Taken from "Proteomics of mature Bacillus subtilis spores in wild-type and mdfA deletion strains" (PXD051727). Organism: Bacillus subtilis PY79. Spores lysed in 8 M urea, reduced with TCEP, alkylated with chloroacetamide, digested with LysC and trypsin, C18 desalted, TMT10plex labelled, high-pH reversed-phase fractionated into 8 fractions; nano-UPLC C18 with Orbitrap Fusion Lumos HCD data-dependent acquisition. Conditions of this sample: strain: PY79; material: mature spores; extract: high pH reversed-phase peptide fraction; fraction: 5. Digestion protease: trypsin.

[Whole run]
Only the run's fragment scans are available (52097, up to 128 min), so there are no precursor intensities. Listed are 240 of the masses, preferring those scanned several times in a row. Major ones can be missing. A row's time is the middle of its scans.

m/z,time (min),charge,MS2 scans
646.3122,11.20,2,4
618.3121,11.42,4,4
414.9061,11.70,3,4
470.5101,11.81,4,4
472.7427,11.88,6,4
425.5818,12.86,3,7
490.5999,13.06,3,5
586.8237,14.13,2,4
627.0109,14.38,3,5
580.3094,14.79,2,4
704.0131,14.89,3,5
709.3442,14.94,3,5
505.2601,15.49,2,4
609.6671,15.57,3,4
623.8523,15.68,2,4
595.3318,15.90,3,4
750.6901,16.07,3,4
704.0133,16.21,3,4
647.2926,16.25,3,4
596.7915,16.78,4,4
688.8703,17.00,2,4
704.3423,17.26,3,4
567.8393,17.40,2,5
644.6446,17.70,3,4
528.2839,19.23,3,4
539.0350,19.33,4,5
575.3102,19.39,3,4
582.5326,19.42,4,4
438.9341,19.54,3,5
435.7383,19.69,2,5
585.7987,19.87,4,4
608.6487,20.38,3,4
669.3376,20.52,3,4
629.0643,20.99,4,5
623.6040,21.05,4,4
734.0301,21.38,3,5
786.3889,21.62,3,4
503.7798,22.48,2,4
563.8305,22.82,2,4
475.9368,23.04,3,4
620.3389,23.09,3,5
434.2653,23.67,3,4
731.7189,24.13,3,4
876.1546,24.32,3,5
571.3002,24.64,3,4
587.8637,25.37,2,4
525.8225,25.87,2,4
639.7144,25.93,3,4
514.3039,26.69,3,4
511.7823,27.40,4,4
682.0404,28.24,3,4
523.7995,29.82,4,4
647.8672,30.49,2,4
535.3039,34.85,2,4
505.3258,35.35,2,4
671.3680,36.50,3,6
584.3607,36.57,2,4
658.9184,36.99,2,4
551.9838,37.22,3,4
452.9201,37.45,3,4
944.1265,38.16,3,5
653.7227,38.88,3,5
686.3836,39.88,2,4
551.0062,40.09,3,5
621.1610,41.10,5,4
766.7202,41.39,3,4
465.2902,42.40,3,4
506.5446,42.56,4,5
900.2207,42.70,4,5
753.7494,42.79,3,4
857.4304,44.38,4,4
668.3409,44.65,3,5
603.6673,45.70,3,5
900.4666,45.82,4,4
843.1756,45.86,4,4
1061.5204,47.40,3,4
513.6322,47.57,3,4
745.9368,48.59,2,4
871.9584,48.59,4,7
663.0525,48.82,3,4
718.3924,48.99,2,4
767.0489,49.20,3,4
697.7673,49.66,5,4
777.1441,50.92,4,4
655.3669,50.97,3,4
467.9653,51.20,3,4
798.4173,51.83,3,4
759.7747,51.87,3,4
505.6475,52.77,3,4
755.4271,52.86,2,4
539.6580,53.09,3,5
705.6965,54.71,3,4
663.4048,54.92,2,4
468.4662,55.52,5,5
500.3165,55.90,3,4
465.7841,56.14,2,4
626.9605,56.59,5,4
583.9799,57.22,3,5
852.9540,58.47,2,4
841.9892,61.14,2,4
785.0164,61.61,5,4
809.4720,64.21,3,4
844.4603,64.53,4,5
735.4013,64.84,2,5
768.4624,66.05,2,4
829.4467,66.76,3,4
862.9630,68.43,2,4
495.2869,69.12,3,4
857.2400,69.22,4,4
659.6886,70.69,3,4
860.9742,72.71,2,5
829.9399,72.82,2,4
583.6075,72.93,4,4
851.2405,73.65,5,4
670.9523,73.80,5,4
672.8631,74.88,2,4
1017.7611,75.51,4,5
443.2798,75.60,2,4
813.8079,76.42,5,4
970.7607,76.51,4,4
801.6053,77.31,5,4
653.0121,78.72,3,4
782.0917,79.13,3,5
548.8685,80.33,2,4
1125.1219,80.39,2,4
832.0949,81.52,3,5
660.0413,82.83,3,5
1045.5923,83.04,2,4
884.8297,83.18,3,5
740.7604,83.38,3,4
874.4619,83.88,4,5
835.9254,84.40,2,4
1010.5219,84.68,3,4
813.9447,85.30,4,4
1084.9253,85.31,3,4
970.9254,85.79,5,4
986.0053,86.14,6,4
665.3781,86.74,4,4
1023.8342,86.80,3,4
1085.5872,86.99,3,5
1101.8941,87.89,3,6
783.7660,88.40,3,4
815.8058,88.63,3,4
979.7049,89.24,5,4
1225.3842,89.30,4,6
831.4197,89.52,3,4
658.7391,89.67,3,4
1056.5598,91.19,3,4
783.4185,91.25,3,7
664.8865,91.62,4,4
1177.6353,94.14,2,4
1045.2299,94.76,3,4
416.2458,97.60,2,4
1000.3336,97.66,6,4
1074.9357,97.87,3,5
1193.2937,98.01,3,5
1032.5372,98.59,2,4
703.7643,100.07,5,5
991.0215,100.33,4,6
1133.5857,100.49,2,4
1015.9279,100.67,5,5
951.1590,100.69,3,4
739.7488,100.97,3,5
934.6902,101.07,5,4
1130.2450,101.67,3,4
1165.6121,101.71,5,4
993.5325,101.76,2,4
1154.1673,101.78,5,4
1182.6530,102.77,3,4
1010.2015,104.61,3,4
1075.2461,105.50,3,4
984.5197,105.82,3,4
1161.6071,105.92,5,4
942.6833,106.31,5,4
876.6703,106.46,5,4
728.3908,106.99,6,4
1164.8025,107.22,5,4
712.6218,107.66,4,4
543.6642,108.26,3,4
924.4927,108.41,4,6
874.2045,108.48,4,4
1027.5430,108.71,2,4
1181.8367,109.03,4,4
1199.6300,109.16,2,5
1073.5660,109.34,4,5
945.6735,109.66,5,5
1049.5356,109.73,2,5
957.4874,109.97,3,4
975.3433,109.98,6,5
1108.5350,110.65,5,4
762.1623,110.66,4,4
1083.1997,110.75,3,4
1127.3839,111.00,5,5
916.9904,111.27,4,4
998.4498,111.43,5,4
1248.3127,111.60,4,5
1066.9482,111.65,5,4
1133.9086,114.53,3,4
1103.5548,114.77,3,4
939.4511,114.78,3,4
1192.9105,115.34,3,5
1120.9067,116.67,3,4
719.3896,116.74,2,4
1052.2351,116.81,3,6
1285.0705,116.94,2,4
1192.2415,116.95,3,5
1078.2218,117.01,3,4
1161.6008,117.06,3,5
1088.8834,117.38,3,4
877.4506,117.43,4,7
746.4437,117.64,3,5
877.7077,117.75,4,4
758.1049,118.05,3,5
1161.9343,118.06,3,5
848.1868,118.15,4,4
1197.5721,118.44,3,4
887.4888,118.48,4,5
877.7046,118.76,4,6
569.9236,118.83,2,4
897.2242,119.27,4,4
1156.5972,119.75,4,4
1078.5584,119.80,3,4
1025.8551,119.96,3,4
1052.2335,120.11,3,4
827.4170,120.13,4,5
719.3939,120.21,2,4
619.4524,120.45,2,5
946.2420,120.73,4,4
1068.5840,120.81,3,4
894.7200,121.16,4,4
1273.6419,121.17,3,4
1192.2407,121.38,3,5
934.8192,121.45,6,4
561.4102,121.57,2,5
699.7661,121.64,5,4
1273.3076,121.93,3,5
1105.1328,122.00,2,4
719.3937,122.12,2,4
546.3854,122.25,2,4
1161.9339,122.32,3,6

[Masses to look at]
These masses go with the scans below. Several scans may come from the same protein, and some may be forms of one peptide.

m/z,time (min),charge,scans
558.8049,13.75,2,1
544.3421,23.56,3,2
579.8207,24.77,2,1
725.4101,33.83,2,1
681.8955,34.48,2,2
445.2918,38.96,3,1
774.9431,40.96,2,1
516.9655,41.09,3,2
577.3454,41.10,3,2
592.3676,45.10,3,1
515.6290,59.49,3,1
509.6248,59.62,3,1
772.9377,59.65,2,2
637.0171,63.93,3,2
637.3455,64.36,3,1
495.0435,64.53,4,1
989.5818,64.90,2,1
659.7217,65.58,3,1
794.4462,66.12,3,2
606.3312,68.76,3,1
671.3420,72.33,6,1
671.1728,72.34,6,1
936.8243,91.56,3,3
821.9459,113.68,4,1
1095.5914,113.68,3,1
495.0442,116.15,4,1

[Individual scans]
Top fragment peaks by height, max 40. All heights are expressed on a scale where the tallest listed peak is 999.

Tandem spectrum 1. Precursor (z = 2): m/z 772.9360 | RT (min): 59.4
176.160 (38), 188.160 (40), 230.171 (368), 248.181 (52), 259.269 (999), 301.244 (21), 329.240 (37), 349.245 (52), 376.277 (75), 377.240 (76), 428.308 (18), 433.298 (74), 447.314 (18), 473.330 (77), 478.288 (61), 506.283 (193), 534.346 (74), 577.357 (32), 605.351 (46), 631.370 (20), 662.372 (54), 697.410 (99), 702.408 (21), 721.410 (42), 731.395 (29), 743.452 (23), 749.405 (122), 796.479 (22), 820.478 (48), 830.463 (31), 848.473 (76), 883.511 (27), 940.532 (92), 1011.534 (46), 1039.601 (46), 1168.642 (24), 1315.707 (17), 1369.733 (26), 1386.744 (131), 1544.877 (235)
Annotated peaks: y1 376.277 | y2 433.298 | y3 534.346 | y4 697.410 | y5 796.479 | y6 883.511 | y7 940.532 | y8 1039.601 | y9 1168.642 | b1 377.240 | b2 506.283 | b3 605.351 | b4 662.372 | b5 749.405 | b6 848.473 | b7 1011.534 | b5-H2O 731.395 | b6-H2O 830.463 | a1 349.245 | a2 478.288 | a3 577.357 | a5 721.410 | a6 820.478 | precursor 1544.877 | tag ion 230.171
Best match: [TMT6plex]-FEVGSVYTGK[TMT6plex]
Reliability: 90%
Protein: General stress protein 13 (yugI, P80870)

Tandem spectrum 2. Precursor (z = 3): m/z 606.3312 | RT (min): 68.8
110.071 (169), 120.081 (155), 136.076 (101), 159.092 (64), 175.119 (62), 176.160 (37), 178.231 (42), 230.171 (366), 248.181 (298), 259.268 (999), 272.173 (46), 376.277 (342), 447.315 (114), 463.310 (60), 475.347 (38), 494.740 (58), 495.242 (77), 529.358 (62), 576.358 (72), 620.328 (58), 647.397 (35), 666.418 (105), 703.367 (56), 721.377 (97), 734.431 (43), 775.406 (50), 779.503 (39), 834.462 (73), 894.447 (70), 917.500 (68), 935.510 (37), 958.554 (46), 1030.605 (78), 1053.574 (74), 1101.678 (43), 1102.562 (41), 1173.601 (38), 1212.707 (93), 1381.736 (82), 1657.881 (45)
Annotated peaks: y1 376.277 | y2 447.315 | y3 576.358 | y4 647.397 | y5 734.431 | b3 620.328 | b4 721.377 | b5 834.462 | b6 935.510 | b4-H2O 703.367 | b6-H2O 917.500 | imm. F 120.081 | tag ion 230.171
Best match: [TMT6plex]-FNETLTFSAEAK[TMT6plex] selected as M+1
Reliability: 90%
Protein: ESX secretion system protein YukC (yukC, P71070)

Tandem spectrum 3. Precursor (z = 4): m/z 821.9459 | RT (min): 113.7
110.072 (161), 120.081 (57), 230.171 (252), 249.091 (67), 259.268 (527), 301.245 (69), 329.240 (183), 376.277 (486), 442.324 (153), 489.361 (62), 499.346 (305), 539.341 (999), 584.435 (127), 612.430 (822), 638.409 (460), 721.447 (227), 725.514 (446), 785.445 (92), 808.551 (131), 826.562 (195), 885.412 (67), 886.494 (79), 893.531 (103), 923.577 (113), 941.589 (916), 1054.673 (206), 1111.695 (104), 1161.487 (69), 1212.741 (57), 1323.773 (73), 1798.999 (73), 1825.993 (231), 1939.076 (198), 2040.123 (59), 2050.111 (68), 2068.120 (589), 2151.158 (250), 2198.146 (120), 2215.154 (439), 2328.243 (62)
Annotated peaks: y1 376.277 | y2 539.341 | y3 638.409 | y4 785.445 | y5 886.494 | b1 329.240 | b2 442.324 | b3 499.346 | b4 612.430 | b5 725.514 | b6 826.562 | b7 941.589 | b8 1054.673 | b9 1111.695 | b10 1212.741 | b15 1825.993 | b16 1939.076 | b17 2068.120 | b18 2215.154 | b19 2328.243 | y4-CH4SO 721.447 | y6-CH4SO 893.531 | b6-H2O 808.551 | b7-H2O 923.577 | b11-H2O 1323.773 | b17-H2O 2050.111 | b18-CH4SO 2151.158 | a1 301.245 | a4 584.435 | a17 2040.123 | int(TM[Oxidation]) 249.091 | imm. H 110.072 | imm. F 120.081 | tag ion 230.171
Best match: [TMT6plex]-VIGLLTDIGTEEFAHLEM[Oxidation]IATM[Oxidation]VYK[TMT6plex]
Reliability: 99%
Protein: Protein CotJC (cotJC, Q45538)

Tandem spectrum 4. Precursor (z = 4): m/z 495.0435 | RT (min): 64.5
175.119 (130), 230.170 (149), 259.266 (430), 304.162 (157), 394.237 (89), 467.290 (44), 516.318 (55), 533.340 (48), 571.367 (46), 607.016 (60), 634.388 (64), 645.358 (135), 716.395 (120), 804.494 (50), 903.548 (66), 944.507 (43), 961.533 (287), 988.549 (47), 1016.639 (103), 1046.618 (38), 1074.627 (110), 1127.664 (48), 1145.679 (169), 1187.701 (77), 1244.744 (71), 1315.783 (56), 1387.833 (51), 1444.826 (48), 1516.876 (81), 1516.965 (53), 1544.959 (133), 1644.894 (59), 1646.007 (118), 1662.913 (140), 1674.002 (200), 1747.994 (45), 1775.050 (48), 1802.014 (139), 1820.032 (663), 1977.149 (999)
Annotated peaks: y1 175.119 | y2 304.162 | y5 903.548 | y6 1016.639 | y7 1145.679 | y8 1244.744 | y9 1315.783 | y10 1444.826 | b2 533.340 | b6 961.533 | b7 1074.627 | b8 1187.701 | b9 1544.959 | b10 1674.002 | y7-H2O 1127.664 | b2-NH3 516.318 | b3-NH3 645.358 | b4-NH3 716.395 | b6-NH3 944.507 | a3 634.388 | a7 1046.618 | a9 1516.965 | a10 1646.007 | precursor 1977.149 | tag ion 230.170
Best match: [TMT6plex]-FREAVEILK[TMT6plex]EER
Reliability: 99%
Protein: Protein CotJC (cotJC, Q45538)

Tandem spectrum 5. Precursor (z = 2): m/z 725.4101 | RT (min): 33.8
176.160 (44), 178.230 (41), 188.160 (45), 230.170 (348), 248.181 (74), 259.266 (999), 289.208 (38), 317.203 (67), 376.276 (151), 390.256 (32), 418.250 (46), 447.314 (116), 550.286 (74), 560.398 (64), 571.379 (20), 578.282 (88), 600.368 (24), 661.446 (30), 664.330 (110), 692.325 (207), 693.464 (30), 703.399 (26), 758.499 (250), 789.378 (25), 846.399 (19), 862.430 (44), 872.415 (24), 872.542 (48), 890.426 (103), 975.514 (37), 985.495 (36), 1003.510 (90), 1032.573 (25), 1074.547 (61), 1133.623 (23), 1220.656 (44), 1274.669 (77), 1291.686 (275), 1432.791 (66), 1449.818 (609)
Annotated peaks: y1 376.276 | y2 447.314 | y3 560.398 | y4 661.446 | y5 758.499 | y6 872.542 | y7 1032.573 | y8 1133.623 | b1 317.203 | b2 418.250 | b3 578.282 | b4 692.325 | b5 789.378 | b6 890.426 | b7 1003.510 | b8 1074.547 | b6-H2O 872.415 | b7-H2O 985.495 | a1 289.208 | a2 390.256 | a3 550.286 | a4 664.330 | a6 862.430 | a7 975.514 | precursor 1449.818 | tag ion 230.170
Best match: [TMT6plex]-STC[Carbamidomethyl]NPTLAK[TMT6plex]
Reliability: 99%
Protein: Protein CotJC (cotJC, Q45538)

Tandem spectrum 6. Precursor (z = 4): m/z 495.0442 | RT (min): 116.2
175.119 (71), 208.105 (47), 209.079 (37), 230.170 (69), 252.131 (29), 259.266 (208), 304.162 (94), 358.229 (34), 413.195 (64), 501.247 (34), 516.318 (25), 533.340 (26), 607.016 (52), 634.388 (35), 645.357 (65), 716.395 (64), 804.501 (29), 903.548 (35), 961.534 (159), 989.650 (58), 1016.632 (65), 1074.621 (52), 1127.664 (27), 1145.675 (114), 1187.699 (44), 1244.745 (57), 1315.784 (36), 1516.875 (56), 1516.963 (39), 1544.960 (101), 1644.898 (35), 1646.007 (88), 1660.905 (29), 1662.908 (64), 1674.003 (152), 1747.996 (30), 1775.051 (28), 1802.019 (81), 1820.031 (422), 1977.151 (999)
Same precursor as scan 4, but 52 min later. Shared peaks include that scan's b10, y1, y2, y5, y6, y7, y8 and y9.
Annotated peaks: y1 175.119 | y2 304.162 | y5 903.548 | y6 1016.632 | y7 1145.675 | y8 1244.745 | y9 1315.784 | b2 533.340 | b6 961.534 | b7 1074.621 | b8 1187.699 | b9 1544.960 | b10 1674.003 | y7-H2O 1127.664 | b2-NH3 516.318 | b3-NH3 645.357 | b4-NH3 716.395 | a3 634.388 | a9 1516.963 | a10 1646.007 | precursor 1977.151 | tag ion 230.170
Best match: [TMT6plex]-FREAVEILK[TMT6plex]EER
Reliability: 99%
Protein: Protein CotJC (cotJC, Q45538)

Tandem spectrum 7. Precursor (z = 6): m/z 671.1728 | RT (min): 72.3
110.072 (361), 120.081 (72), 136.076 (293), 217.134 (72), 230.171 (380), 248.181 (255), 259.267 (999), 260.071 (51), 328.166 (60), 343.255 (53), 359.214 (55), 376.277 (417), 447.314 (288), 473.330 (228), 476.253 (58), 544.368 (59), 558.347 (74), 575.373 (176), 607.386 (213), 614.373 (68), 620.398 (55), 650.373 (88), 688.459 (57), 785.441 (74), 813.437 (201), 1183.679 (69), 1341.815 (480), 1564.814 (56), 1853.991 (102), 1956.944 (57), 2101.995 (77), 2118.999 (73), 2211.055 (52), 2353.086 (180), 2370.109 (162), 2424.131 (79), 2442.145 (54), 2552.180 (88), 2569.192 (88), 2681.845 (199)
Annotated peaks: y1 376.277 | y2 447.314 | y3 575.373 | y4 688.459 | b1 359.214 | b17 2118.999 | b19 2370.109 | b22 2569.192 | y3-NH3 558.347 | b17-NH3 2101.995 | b19-NH3 2353.086 | b20-NH3 2424.131 | b22-NH3 2552.180 | int(YIQA) 476.253 | imm. H 110.072 | imm. F 120.081 | imm. Y 136.076 | tag ion 230.171
Best match: [TMT6plex]-EAGLGDHYVNHDSALFYHNAAGVPFTASYIQAK[TMT6plex]
Reliability: 90%
Protein: Protein CotJC (cotJC, Q45538)

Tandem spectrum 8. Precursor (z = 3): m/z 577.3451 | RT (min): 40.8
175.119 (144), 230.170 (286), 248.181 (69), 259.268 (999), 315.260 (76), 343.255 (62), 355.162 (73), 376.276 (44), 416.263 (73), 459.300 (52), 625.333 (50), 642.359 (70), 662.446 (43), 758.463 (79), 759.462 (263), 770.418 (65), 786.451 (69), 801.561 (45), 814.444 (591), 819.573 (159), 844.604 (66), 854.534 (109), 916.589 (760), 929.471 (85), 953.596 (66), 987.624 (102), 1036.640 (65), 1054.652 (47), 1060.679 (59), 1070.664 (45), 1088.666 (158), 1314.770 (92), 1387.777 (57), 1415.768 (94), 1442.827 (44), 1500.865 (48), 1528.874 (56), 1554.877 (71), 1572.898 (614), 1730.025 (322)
Annotated peaks: y1 175.119 | y3 416.263 | y5 642.359 | y7 814.444 | y8 929.471 | y10 1387.777 | b1 343.255 | b3 801.561 | b4 916.589 | b5 987.624 | b6 1088.666 | b8 1314.770 | b9 1442.827 | y5-NH3 625.333 | b6-H2O 1070.664 | a1 315.260 | a6 1060.679 | precursor 1730.025 | int(PEQ) 355.162 | tag ion 230.170
Best match: [TMT6plex]-LTK[TMT6plex]DATPEQLR
Reliability: 99%
Protein: Protein CotJC (cotJC, Q45538)

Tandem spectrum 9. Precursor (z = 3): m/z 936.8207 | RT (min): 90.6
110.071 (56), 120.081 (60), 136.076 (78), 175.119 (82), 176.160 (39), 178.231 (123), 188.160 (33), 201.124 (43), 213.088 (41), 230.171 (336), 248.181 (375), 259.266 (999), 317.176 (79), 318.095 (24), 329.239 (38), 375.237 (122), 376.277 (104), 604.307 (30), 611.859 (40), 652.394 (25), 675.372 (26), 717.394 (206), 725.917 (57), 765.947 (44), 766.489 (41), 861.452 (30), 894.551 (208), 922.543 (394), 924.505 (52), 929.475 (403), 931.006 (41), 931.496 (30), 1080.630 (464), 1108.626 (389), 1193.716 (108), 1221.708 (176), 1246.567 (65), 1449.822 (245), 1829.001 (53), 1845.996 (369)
Annotated peaks: y1 175.119 | y3 375.237 | y5 604.307 | y6 717.394 | y8 929.475 | y11 1246.567 | imm. Y 136.076 | tag ion 230.171
Best match: [TMT6plex]-ARATYQWLIDISDDPDLNDSLR selected as M+2
Reliability: 80%
Protein: Protein CotJC (cotJC, Q45538), if the peptide is right

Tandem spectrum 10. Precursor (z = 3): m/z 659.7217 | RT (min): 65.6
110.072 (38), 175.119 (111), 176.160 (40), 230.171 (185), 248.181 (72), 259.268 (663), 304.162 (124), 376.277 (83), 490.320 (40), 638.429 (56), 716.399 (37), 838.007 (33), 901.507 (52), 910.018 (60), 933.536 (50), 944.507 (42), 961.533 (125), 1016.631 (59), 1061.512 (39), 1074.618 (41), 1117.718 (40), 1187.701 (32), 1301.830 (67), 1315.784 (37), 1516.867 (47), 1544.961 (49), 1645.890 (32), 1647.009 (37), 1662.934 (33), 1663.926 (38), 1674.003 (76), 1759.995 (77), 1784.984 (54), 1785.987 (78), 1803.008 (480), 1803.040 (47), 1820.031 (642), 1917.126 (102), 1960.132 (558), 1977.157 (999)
The same neutral mass as scan 4, in a different charge state. Recurring here: that scan's b7, b8, b9, b10, y1, y2, y6 and y9.
Annotated peaks: y1 175.119 | y2 304.162 | y6 1016.631 | y9 1315.784 | b6 961.533 | b7 1074.618 | b8 1187.701 | b9 1544.961 | b10 1674.003 | b11 1803.040 | b4-NH3 716.399 | b6-NH3 944.507 | a6 933.536 | precursor 1977.157 | tag ion 230.171
Best match: [TMT6plex]-FREAVEILK[TMT6plex]EER
Reliability: 99%
Protein: Protein CotJC (cotJC, Q45538)

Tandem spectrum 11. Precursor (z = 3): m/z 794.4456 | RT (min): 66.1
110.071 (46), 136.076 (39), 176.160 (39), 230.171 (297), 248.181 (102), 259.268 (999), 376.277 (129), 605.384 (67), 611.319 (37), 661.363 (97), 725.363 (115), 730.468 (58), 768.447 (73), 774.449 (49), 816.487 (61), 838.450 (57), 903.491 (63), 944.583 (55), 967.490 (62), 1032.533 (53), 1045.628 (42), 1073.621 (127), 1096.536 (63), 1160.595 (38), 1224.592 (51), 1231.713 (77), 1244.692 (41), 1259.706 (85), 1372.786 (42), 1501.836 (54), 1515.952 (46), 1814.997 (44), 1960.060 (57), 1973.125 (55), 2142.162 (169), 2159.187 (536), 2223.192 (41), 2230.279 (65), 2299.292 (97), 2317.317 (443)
Annotated peaks: y1 376.277 | b4 944.583 | b5 1073.621 | b6 1259.706 | b7 1372.786 | b8 1501.836 | y5-CH4SO 816.487 | y8-CH4SO 1244.692 | y12-CH4SO 1973.125 | a5 1045.628 | a6 1231.713 | tag ion 230.171
Best match: [TMT6plex]-DK[TMT6plex]LEEWIEM[Oxidation]SNRK[TMT6plex]
Reliability: 90%
Protein: General stress protein 13 (yugI, P80870)
Likely also present: [TMT6plex]-M[Oxidation]PHNLEEQFEIYTQK[TMT6plex], 3+, precursor 794.41. Ions: y3 605.384 | b3 611.319 | b4 725.363 | y4 768.447 | b5 838.450 | b6 967.490 | b7 1096.536 | b8 1224.592

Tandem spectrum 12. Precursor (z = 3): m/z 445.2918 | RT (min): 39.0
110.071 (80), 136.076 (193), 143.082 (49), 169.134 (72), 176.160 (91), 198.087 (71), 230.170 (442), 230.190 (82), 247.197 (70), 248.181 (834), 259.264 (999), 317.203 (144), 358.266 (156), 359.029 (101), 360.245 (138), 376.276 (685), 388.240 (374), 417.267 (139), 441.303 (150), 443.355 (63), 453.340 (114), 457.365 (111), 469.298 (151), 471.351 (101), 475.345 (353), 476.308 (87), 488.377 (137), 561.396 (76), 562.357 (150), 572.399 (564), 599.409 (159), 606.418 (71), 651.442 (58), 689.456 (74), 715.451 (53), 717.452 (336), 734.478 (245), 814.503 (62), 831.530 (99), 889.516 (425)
Annotated peaks: y1 376.276 | y2 475.345 | y3 572.399 | b2 471.351 | b3 599.409 | y1-H2O 358.266 | y4-H2O 717.452 | b2-H2O 453.340 | a2 443.355 | imm. Y 136.076 | tag ion 230.170
Best match: K[TMT6plex]LQYPVK[TMT6plex]
Reliability: 45%
Other candidates: [TMT6plex]-KLQYPVK[TMT6plex] [35%]
These differ only in where the modification sits.
Protein: Protein CotJC (cotJC, Q45538), if the peptide is right

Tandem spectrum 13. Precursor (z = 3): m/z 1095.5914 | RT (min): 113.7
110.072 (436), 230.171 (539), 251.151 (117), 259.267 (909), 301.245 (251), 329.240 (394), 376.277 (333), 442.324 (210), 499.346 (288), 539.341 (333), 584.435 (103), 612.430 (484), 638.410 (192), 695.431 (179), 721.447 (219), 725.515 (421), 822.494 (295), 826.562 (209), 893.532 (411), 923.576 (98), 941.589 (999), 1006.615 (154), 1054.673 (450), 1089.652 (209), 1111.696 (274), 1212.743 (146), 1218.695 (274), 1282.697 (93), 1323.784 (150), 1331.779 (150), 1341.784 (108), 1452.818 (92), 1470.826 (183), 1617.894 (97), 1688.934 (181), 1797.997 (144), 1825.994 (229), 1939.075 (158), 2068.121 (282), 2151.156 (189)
Same neutral mass as scan 3, in a different charge state and at about the same time. Shared peaks include scan 3's b9, b10, b15, b16, b17, y1, y2 and y3.
Annotated peaks: y1 376.277 | y2 539.341 | y3 638.410 | b1 329.240 | b2 442.324 | b3 499.346 | b4 612.430 | b5 725.515 | b6 826.562 | b7 941.589 | b8 1054.673 | b9 1111.696 | b10 1212.743 | b11 1341.784 | b12 1470.826 | b13 1617.894 | b14 1688.934 | b15 1825.994 | b16 1939.075 | b17 2068.121 | y4-CH4SO 721.447 | y5-CH4SO 822.494 | y6-CH4SO 893.532 | y7-CH4SO 1006.615 | y9-CH4SO 1282.697 | b7-H2O 923.576 | b11-H2O 1323.784 | b12-H2O 1452.818 | b18-CH4SO 2151.156 | a1 301.245 | a4 584.435 | a15 1797.997 | int(HL) 251.151 | imm. H 110.072 | tag ion 230.171
Best match: [TMT6plex]-VIGLLTDIGTEEFAHLEM[Oxidation]IATM[Oxidation]VYK[TMT6plex]
Reliability: 99%
Protein: Protein CotJC (cotJC, Q45538)

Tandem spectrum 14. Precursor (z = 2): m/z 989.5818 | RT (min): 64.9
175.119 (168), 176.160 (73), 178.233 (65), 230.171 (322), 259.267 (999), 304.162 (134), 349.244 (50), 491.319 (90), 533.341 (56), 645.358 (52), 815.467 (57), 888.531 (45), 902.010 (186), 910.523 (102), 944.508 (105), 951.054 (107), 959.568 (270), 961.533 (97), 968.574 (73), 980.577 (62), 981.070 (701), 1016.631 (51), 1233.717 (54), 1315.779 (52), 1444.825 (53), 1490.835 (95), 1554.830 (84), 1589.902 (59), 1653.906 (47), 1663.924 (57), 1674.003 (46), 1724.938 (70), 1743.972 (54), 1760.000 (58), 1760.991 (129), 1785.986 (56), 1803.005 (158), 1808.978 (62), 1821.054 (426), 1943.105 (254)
Annotated peaks: y1 175.119 | y2 304.162 | y6 1016.631 | y9 1315.779 | y10 1444.825 | b2 533.341 | b6 961.533 | b10 1674.003 | b3-NH3 645.358 | b5-NH3 815.467 | b6-NH3 944.508 | a1 349.244 | precursor-NH3 2+ 980.577 | tag ion 230.171 | precursor-NH3 2+ 13C 981.070
Best match: [TMT6plex]-FREAVEILK[TMT6plex]EER selected as M+1
Reliability: 90%
Protein: Protein CotJC (cotJC, Q45538)

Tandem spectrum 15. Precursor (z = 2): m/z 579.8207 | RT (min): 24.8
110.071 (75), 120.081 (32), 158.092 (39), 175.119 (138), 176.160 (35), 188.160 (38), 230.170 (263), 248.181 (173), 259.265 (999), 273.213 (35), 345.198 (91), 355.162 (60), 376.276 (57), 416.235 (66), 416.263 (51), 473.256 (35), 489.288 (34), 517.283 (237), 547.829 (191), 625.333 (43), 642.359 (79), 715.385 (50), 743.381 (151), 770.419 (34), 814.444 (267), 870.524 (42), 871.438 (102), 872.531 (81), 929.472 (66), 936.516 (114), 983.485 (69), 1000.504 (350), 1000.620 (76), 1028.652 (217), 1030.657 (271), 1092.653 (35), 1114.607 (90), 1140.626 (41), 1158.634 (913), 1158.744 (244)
Relative to scan 8, this peptide measures about 571.39 Da lighter. The peaks in common include scan 8's y1, y3, y5 and y7. Shifted by that mass: that scan's b4 to 345.198 (b1 here), b5 to 416.235 (b2 here), b6 to 517.283 (b3 here), b8 to 743.381 (b5 here), b9 to 871.438 (b6 here).
Annotated peaks: y1 175.119 | y3 416.263 | y5 642.359 | y7 814.444 | b1 345.198 | b2 416.235 | b3 517.283 | b5 743.381 | b6 871.438 | y1-NH3 158.092 | y5-NH3 625.333 | a3 489.288 | a5 715.385 | precursor 1158.634 | int(PEQ) 355.162 | tag ion 230.170
Best match: [TMT6plex]-DATPEQLR
Reliability: 99%
Protein: Protein CotJC (cotJC, Q45538)

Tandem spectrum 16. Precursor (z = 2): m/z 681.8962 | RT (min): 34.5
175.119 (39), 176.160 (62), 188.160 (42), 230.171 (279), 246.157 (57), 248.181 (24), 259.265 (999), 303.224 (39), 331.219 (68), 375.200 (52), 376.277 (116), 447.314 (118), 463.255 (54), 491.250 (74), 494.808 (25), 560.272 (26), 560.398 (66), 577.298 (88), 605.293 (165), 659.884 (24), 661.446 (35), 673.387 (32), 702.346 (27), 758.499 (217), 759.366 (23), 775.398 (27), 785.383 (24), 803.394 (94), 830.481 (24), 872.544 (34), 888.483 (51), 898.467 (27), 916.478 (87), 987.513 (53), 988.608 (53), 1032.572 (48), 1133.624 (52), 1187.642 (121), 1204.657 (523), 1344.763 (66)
Compared with scan 5, this peptide measures about 87.03 Da lighter. The peaks in common include scan 5's y1, y2, y3, y4, y5, y6 and y7. Shifted by that mass: that scan's b2 to 331.219 (b1 here), b3 to 491.250 (b2 here), b4 to 605.293 (b3 here), b5 to 702.346 (b4 here), b6 to 803.394 (b5 here).
Annotated peaks: y1 376.277 | y2 447.314 | y3 560.398 | y4 661.446 | y5 758.499 | y6 872.544 | y7 1032.572 | b1 331.219 | b2 491.250 | b3 605.293 | b4 702.346 | b5 803.394 | b6 916.478 | b7 987.513 | b5-H2O 785.383 | b6-H2O 898.467 | a1 303.224 | a2 463.255 | a3 577.298 | a5 775.398 | a6 888.483 | precursor-NH3 2+ 673.387 | tag ion 230.171
Best match: [TMT6plex]-TC[Carbamidomethyl]NPTLAK[TMT6plex]
Reliability: 99%
Protein: Protein CotJC (cotJC, Q45538)

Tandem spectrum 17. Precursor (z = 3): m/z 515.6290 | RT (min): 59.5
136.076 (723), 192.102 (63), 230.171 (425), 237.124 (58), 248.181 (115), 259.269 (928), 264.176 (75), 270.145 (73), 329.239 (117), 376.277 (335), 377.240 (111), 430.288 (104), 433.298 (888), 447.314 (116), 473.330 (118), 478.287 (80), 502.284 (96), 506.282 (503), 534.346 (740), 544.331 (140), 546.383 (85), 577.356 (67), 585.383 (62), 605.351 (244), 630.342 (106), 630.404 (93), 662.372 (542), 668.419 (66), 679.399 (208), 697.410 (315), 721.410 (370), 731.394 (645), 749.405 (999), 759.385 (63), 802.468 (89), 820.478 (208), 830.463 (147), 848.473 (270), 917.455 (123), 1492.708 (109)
The same neutral mass as scan 1, at another charge and at about the same time. The peaks in common include that scan's b3, b4, b5, b6, y1, y2, y3 and y4.
Annotated peaks: y1 376.277 | y2 433.298 | y3 534.346 | y4 697.410 | b1 377.240 | b2 506.282 | b3 605.351 | b4 662.372 | b5 749.405 | b6 848.473 | y4-H2O 679.399 | b5-H2O 731.394 | b6-H2O 830.463 | a2 478.287 | a3 577.356 | a5 721.410 | a6 820.478 | imm. Y 136.076 | tag ion 230.171
Best match: [TMT6plex]-FEVGSVYTGK[TMT6plex]
Reliability: 99%
Protein: General stress protein 13 (yugI, P80870)

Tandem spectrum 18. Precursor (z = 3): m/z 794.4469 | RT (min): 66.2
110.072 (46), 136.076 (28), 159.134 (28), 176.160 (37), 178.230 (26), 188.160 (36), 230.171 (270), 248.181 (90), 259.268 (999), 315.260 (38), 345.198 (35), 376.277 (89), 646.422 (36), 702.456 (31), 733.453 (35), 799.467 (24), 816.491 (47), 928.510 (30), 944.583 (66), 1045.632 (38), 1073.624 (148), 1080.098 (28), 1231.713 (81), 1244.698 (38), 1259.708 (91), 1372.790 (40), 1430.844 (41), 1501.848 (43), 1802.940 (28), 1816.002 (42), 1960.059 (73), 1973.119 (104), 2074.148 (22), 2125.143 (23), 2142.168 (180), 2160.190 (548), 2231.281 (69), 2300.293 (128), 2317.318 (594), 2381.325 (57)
The same precursor as scan 11 and at about the same time. Recurring here: scan 11's b4, b5, b6, b7 and y1.
Annotated peaks: y1 376.277 | y3 646.422 | y4 733.453 | b1 345.198 | b2 702.456 | b4 944.583 | b5 1073.624 | b6 1259.708 | b7 1372.790 | y5-CH4SO 816.491 | y8-CH4SO 1244.698 | y12-CH4SO 1973.119 | a5 1045.632 | a6 1231.713 | precursor 2381.325 | tag ion 230.171
Best match: [TMT6plex]-DK[TMT6plex]LEEWIEM[Oxidation]SNRK[TMT6plex]
Reliability: 90%
Protein: General stress protein 13 (yugI, P80870)

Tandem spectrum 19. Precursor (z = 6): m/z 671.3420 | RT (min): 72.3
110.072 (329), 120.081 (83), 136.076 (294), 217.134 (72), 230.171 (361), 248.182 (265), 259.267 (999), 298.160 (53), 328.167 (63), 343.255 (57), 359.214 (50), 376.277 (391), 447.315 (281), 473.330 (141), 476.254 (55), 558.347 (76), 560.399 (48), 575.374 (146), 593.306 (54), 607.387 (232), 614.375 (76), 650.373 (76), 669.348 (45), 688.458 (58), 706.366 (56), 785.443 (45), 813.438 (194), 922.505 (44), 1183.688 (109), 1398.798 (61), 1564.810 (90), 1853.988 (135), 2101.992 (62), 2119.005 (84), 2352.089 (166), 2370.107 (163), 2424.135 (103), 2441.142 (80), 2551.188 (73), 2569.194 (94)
Annotated peaks: y1 376.277 | y2 447.315 | y3 575.374 | y4 688.458 | b1 359.214 | b17 2119.005 | b19 2370.107 | b20 2441.142 | b22 2569.194 | y3-NH3 558.347 | b17-NH3 2101.992 | b19-H2O 2352.089 | b20-NH3 2424.135 | b22-H2O 2551.188 | int(YIQA) 476.254 | imm. H 110.072 | imm. F 120.081 | imm. Y 136.076 | tag ion 230.171
Best match: [TMT6plex]-EAGLGDHYVNHDSALFYHNAAGVPFTASYIQAK[TMT6plex] selected as M+1
Reliability: 70%
Other candidates: [TMT6plex]-EAGLGDHYVNHDSALFYHN[Deamidated]AAGVPFTASYIQAK[TMT6plex] [15%]; [TMT6plex]-EAGLGDHYVN[Deamidated]HDSALFYHNAAGVPFTASYIQAK[TMT6plex] [5%]
Deamidation and a 13C precursor both add about 1 Da.
Protein: Protein CotJC (cotJC, Q45538)

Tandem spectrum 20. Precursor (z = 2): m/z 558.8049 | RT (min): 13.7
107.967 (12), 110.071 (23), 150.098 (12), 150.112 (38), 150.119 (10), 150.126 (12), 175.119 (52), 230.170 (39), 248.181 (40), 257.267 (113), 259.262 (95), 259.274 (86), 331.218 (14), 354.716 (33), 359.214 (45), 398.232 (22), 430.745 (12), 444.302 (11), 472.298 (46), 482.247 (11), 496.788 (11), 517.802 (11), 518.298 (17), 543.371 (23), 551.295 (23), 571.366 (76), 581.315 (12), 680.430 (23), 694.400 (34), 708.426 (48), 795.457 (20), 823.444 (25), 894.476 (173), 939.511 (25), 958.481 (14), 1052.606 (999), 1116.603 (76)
Annotated peaks: y1 175.119 | b1 359.214 | b2 472.298 | b3 571.366 | b4 708.426 | b4 2+ 354.716 | b5 795.457 | b5 2+ 398.232 | y4-CH4SO 482.247 | y5-CH4SO 581.315 | y6-CH4SO 694.400 | a1 331.218 | a2 444.302 | a3 543.371 | a4 680.430 | precursor 1116.603 | imm. H 110.071 | tag ion 230.170
Best match: [TMT6plex]-EIVHSM[Oxidation]R
Reliability: 99%
Protein: Protein CotJC (cotJC, Q45538)

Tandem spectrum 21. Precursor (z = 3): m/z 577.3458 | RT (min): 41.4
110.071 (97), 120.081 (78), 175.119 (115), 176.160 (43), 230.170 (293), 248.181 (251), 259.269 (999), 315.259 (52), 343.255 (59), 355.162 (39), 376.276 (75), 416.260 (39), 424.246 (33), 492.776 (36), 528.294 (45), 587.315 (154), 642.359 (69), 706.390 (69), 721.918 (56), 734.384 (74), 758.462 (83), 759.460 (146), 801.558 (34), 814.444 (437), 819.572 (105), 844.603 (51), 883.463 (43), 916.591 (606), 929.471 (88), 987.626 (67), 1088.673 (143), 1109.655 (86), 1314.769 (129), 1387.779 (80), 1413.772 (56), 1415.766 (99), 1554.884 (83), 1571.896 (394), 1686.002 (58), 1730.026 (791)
The same precursor as scan 8. Recurring here: that scan's b6, b8, y1, y3, y5, y7, y8 and y10.
Annotated peaks: y1 175.119 | y3 416.260 | y5 642.359 | y7 814.444 | y8 929.471 | y10 1387.779 | b1 343.255 | b3 801.558 | b4 916.591 | b5 987.626 | b6 1088.673 | b8 1314.769 | b9 2+ 721.918 | a1 315.259 | precursor 1730.026 | int(PEQ) 355.162 | tag ion 230.170
Best match: [TMT6plex]-LTK[TMT6plex]DATPEQLR
Reliability: 99%
Protein: Protein CotJC (cotJC, Q45538)

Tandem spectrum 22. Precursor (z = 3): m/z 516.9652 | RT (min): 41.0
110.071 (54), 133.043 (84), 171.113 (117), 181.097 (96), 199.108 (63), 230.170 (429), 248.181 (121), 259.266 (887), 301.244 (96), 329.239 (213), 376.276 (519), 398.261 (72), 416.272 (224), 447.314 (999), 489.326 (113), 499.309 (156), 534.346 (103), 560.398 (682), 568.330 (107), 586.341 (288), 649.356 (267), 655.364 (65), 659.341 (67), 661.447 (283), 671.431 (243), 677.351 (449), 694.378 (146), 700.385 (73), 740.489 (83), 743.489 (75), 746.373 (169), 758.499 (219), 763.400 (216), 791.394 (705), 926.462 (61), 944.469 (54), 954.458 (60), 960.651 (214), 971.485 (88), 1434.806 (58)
Relative to scan 5, the neutral mass is about 99.07 Da heavier. The peaks in common include scan 5's y1, y2, y3, y4 and y5. Shifted by that mass: scan 5's b1 to 416.272 (b2 here), b3 to 677.351 (b4 here), b4 to 791.394 (b5 here).
Annotated peaks: y1 376.276 | y2 447.314 | y3 560.398 | y4 661.447 | y5 758.499 | b1 329.239 | b2 416.272 | b4 677.351 | b5 791.394 | y5-H2O 740.489 | b2-H2O 398.261 | b3-H2O 499.309 | b4-H2O 659.341 | b7-H2O 971.485 | a1 301.244 | a3 489.326 | a4 649.356 | a5 763.400 | int(PT-CO) 171.113 | int(PT-H2O) 181.097 | int(PT) 199.108 | imm. C(cam) 133.043 | tag ion 230.170
Best match: [TMT6plex]-VSTC[Carbamidomethyl]NPTLAK[TMT6plex]
Reliability: 99%
Protein: Protein CotJC (cotJC, Q45538)

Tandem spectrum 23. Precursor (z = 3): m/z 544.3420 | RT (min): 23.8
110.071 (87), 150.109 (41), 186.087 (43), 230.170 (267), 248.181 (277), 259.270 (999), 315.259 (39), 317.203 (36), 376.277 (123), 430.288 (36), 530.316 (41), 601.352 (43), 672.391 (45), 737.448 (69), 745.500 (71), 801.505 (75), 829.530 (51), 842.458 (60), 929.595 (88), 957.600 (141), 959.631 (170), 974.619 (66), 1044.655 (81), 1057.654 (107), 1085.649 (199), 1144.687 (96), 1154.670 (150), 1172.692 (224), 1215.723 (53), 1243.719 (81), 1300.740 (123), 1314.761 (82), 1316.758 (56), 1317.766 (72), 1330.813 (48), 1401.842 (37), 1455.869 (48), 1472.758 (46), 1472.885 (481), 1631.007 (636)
Annotated peaks: y1 376.277 | y4 959.631 | y8 1330.813 | b3 530.316 | b4 601.352 | b5 672.391 | precursor 1631.007 | tag ion 230.170
Best match: [TMT6plex]-ATQAAPEK[TMT6plex]K[TMT6plex]
Reliability: 90%
Protein: General stress protein 13 (yugI, P80870)

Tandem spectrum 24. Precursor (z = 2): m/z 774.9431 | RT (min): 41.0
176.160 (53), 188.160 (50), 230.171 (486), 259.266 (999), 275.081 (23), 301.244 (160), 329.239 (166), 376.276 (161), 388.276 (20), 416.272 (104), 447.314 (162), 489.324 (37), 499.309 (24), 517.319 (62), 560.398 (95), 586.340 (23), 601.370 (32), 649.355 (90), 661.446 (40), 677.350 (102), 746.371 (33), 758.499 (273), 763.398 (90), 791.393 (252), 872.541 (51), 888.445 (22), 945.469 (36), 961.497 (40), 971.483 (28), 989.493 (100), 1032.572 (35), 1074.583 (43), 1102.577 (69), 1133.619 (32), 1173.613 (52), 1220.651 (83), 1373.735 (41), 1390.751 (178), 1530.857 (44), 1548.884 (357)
Same neutral mass as scan 22, at another charge and at about the same time. Recurring here: scan 22's b2, b4, b5, y1, y2, y3, y4 and y5.
Annotated peaks: y1 376.276 | y2 447.314 | y3 560.398 | y4 661.446 | y5 758.499 | y6 872.541 | y7 1032.572 | y8 1133.619 | y9 1220.651 | b1 329.239 | b2 416.272 | b3 517.319 | b4 677.350 | b5 791.393 | b6 888.445 | b7 989.493 | b8 1102.577 | b9 1173.613 | b3-H2O 499.309 | b7-H2O 971.483 | a1 301.244 | a2 388.276 | a3 489.324 | a4 649.355 | a5 763.398 | a7 961.497 | a8 1074.583 | precursor 1548.884 | int(C[Carbamidomethyl]N) 275.081 | tag ion 230.171
Best match: [TMT6plex]-VSTC[Carbamidomethyl]NPTLAK[TMT6plex]
Reliability: 99%
Protein: Protein CotJC (cotJC, Q45538)

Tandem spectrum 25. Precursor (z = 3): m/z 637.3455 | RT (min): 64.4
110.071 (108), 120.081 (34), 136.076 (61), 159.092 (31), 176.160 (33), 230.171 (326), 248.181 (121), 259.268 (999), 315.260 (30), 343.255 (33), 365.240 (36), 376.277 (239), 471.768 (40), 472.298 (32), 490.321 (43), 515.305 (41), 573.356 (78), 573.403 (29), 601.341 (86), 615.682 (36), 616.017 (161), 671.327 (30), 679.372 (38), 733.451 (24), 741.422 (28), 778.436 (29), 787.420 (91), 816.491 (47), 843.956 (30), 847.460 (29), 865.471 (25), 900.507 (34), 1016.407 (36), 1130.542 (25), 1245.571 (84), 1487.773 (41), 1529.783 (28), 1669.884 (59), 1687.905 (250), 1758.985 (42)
Annotated peaks: y1 376.277 | y4 733.451 | b1 343.255 | b2 472.298 | b3 601.341 | b4 787.420 | b5 900.507 | y5-CH4SO 816.491 | a1 315.260 | precursor-CH4SO 3+ 615.682 | imm. W 159.092 | tag ion 230.171 | precursor-CH4SO 3+ 13C 616.017
Best match: [TMT6plex]-LEEWIEM[Oxidation]SNRK[TMT6plex] selected as M+1
Reliability: 98%
Protein: General stress protein 13 (yugI, P80870)

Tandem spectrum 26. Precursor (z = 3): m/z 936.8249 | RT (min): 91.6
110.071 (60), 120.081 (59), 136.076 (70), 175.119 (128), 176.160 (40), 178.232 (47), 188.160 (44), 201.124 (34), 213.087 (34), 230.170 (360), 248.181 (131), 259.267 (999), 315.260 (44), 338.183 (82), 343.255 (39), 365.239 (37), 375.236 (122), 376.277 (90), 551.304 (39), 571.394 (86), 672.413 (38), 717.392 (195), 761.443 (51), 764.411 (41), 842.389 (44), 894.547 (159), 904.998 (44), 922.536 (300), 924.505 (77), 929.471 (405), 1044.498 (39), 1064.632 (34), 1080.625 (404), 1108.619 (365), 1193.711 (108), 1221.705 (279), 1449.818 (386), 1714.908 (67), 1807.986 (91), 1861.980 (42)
Annotated peaks: y1 175.119 | y3 375.236 | y6 717.392 | y8 929.471 | y9 1044.498 | imm. Y 136.076 | tag ion 230.170
Best match: [TMT6plex]-ARATYQWLIDISDDPDLNDSLR selected as M+2
Reliability: 60%
Protein: Protein CotJC (cotJC, Q45538), if the peptide is right

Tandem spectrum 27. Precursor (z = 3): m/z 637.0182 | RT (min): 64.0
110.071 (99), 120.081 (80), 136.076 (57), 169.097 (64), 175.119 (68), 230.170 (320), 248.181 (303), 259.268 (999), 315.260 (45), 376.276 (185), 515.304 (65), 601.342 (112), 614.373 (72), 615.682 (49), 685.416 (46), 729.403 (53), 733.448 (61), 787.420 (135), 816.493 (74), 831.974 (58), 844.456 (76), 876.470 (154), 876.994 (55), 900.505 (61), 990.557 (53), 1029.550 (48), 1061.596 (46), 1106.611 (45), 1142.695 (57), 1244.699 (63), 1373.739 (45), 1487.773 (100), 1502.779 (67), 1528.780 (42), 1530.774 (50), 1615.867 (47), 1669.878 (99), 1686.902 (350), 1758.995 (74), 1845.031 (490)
Relative to scan 11, the neutral mass is about 472.28 Da lighter. Recurring here: that scan's y1. Shifted by that mass: scan 11's b5 to 601.342 (b3 here), b6 to 787.420 (b4 here), b7 to 900.505 (b5 here), b8 to 1029.550 (b6 here).
Annotated peaks: y1 376.276 | y4 733.448 | b3 601.342 | b4 787.420 | b5 900.505 | b6 1029.550 | y5-CH4SO 816.493 | y8-CH4SO 1244.699 | y9-CH4SO 1373.739 | y10-CH4SO 1502.779 | a1 315.260 | precursor-CH4SO 3+ 615.682 | tag ion 230.170
Best match: [TMT6plex]-LEEWIEM[Oxidation]SNRK[TMT6plex]
Reliability: 70%
Protein: General stress protein 13 (yugI, P80870), if the peptide is right

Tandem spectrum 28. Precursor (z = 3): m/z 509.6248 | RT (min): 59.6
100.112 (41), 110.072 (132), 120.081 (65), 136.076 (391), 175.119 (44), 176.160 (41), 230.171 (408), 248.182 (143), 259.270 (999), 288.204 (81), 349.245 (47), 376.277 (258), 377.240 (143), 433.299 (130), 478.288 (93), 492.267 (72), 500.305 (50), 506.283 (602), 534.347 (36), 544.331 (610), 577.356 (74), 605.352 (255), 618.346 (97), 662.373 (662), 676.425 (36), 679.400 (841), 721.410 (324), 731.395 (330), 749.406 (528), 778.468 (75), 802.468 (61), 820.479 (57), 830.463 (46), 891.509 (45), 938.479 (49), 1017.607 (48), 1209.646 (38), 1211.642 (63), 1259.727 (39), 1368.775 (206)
Relative to scan 1, this peptide measures about 18.00 Da lighter. Shared peaks include scan 1's b1, b2, b3, b4, b5, y1 and y2. Shifted by that mass: that scan's y4 to 679.400, y5 to 778.468.
Annotated peaks: y1 376.277 | y2 433.299 | y4 679.400 | y5 778.468 | b1 377.240 | b2 506.283 | b3 605.352 | b4 662.373 | b5 749.406 | b5-H2O 731.395 | b6-H2O 830.463 | a1 349.245 | a2 478.288 | a3 577.356 | a5 721.410 | imm. F 120.081 | imm. Y 136.076 | tag ion 230.171
Best match: [TMT6plex]-FEVGSVYT[Dehydrated]GK[TMT6plex]
Reliability: 80%
Protein: General stress protein 13 (yugI, P80870), if the peptide is right

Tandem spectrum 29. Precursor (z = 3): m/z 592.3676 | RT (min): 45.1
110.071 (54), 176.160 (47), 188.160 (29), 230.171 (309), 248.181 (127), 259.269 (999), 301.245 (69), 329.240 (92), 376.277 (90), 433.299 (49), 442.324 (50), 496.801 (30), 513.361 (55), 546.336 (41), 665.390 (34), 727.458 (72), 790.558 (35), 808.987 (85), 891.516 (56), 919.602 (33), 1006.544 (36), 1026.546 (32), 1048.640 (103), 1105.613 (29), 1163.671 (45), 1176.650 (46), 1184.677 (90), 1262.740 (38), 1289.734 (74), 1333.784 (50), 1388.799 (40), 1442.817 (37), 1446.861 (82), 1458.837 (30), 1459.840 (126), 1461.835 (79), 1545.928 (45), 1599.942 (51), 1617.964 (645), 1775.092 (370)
Annotated peaks: y1 376.277 | y2 433.299 | y3 790.558 | y4 919.602 | y5 1048.640 | y6 1163.671 | y7 1262.740 | y8 1333.784 | y9 1446.861 | b1 329.240 | b2 442.324 | b3 513.361 | b5 727.458 | a1 301.245 | precursor 1775.092 | tag ion 230.171
Best match: [TMT6plex]-VLAVDEEK[TMT6plex]GK[TMT6plex]
Reliability: 99%
Protein: General stress protein 13 (yugI, P80870)

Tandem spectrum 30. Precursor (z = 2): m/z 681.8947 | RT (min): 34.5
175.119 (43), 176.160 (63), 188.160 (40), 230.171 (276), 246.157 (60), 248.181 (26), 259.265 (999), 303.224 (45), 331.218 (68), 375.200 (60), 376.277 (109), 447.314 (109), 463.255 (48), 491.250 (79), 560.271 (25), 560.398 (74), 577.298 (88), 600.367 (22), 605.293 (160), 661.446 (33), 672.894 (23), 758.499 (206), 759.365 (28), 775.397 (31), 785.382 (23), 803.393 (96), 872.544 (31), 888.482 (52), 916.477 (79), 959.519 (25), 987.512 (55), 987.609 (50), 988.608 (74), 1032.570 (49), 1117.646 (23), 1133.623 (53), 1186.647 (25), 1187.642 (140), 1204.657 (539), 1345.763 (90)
The same precursor as scan 16 and at about the same time. Shared peaks include scan 16's b7, y1, y2, y3, y4, y5, y6 and y7.
Annotated peaks: y1 376.277 | y2 447.314 | y3 560.398 | y4 661.446 | y5 758.499 | y6 872.544 | y7 1032.570 | b1 331.218 | b2 491.250 | b3 605.293 | b5 803.393 | b6 916.477 | b7 987.512 | b5-H2O 785.382 | a1 303.224 | a2 463.255 | a3 577.298 | a5 775.397 | a6 888.482 | a7 959.519 | precursor-H2O 2+ 672.894 | tag ion 230.171
Best match: [TMT6plex]-TC[Carbamidomethyl]NPTLAK[TMT6plex]
Reliability: 99%
Protein: Protein CotJC (cotJC, Q45538)

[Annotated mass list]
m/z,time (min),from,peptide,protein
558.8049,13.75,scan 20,[TMT6plex]-EIVHSM[Oxidation]R,cotJC
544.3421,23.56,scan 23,[TMT6plex]-ATQAAPEK[TMT6plex]K[TMT6plex],yugI
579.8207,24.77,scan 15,[TMT6plex]-DATPEQLR,cotJC
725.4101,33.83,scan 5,[TMT6plex]-STC[Carbamidomethyl]NPTLAK[TMT6plex],cotJC
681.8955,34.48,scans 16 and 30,[TMT6plex]-TC[Carbamidomethyl]NPTLAK[TMT6plex],cotJC
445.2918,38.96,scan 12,K[TMT6plex]LQYPVK[TMT6plex] (only a guess),"cotJC, if the peptide is right"
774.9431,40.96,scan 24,[TMT6plex]-VSTC[Carbamidomethyl]NPTLAK[TMT6plex],cotJC
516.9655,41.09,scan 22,[TMT6plex]-VSTC[Carbamidomethyl]NPTLAK[TMT6plex],cotJC
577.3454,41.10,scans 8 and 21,[TMT6plex]-LTK[TMT6plex]DATPEQLR,cotJC
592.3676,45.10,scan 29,[TMT6plex]-VLAVDEEK[TMT6plex]GK[TMT6plex],yugI
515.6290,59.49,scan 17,[TMT6plex]-FEVGSVYTGK[TMT6plex],yugI
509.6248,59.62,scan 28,[TMT6plex]-FEVGSVYT[Dehydrated]GK[TMT6plex] (uncertain),"yugI, if the peptide is right"
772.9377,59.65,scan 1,[TMT6plex]-FEVGSVYTGK[TMT6plex],yugI
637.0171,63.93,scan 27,[TMT6plex]-LEEWIEM[Oxidation]SNRK[TMT6plex] (uncertain),"yugI, if the peptide is right"
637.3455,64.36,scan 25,[TMT6plex]-LEEWIEM[Oxidation]SNRK[TMT6plex] selected as M+1,yugI
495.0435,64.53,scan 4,[TMT6plex]-FREAVEILK[TMT6plex]EER,cotJC
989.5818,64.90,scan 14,[TMT6plex]-FREAVEILK[TMT6plex]EER selected as M+1,cotJC
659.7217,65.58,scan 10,[TMT6plex]-FREAVEILK[TMT6plex]EER,cotJC
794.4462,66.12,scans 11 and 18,[TMT6plex]-DK[TMT6plex]LEEWIEM[Oxidation]SNRK[TMT6plex],yugI
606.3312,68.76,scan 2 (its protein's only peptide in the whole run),[TMT6plex]-FNETLTFSAEAK[TMT6plex] selected as M+1,yukC (rests on one peptide)
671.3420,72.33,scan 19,[TMT6plex]-EAGLGDHYVNHDSALFYHNAAGVPFTASYIQAK[TMT6plex] selected as M+1 (uncertain),cotJC
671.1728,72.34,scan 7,[TMT6plex]-EAGLGDHYVNHDSALFYHNAAGVPFTASYIQAK[TMT6plex],cotJC
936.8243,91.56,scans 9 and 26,[TMT6plex]-ARATYQWLIDISDDPDLNDSLR selected as M+2 (uncertain),"cotJC, if the peptide is right"
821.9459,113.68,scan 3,[TMT6plex]-VIGLLTDIGTEEFAHLEM[Oxidation]IATM[Oxidation]VYK[TMT6plex],cotJC
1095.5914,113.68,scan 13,[TMT6plex]-VIGLLTDIGTEEFAHLEM[Oxidation]IATM[Oxidation]VYK[TMT6plex],cotJC
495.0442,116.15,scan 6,[TMT6plex]-FREAVEILK[TMT6plex]EER,cotJC

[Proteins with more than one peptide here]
- Scans 1, 11, 17, 18, 23, 25 and 29: 5 peptides of General stress protein 13 (yugI, P80870). These scans cover residues 5-14, 62-71, 78-86 and 113-125 of its 130 residues. Scans 27 and 28 may belong here too.
- Scans 3, 4, 5, 6, 7, 8, 10, 13, 14, 15, 16, 19, 20, 21, 22, 24 and 30: 9 peptides of Protein CotJC (cotJC, Q45538). These scans cover residues 14-23, 53-121 and 165-183 of its 189 residues. Scans 9, 12 and 26 may belong here too.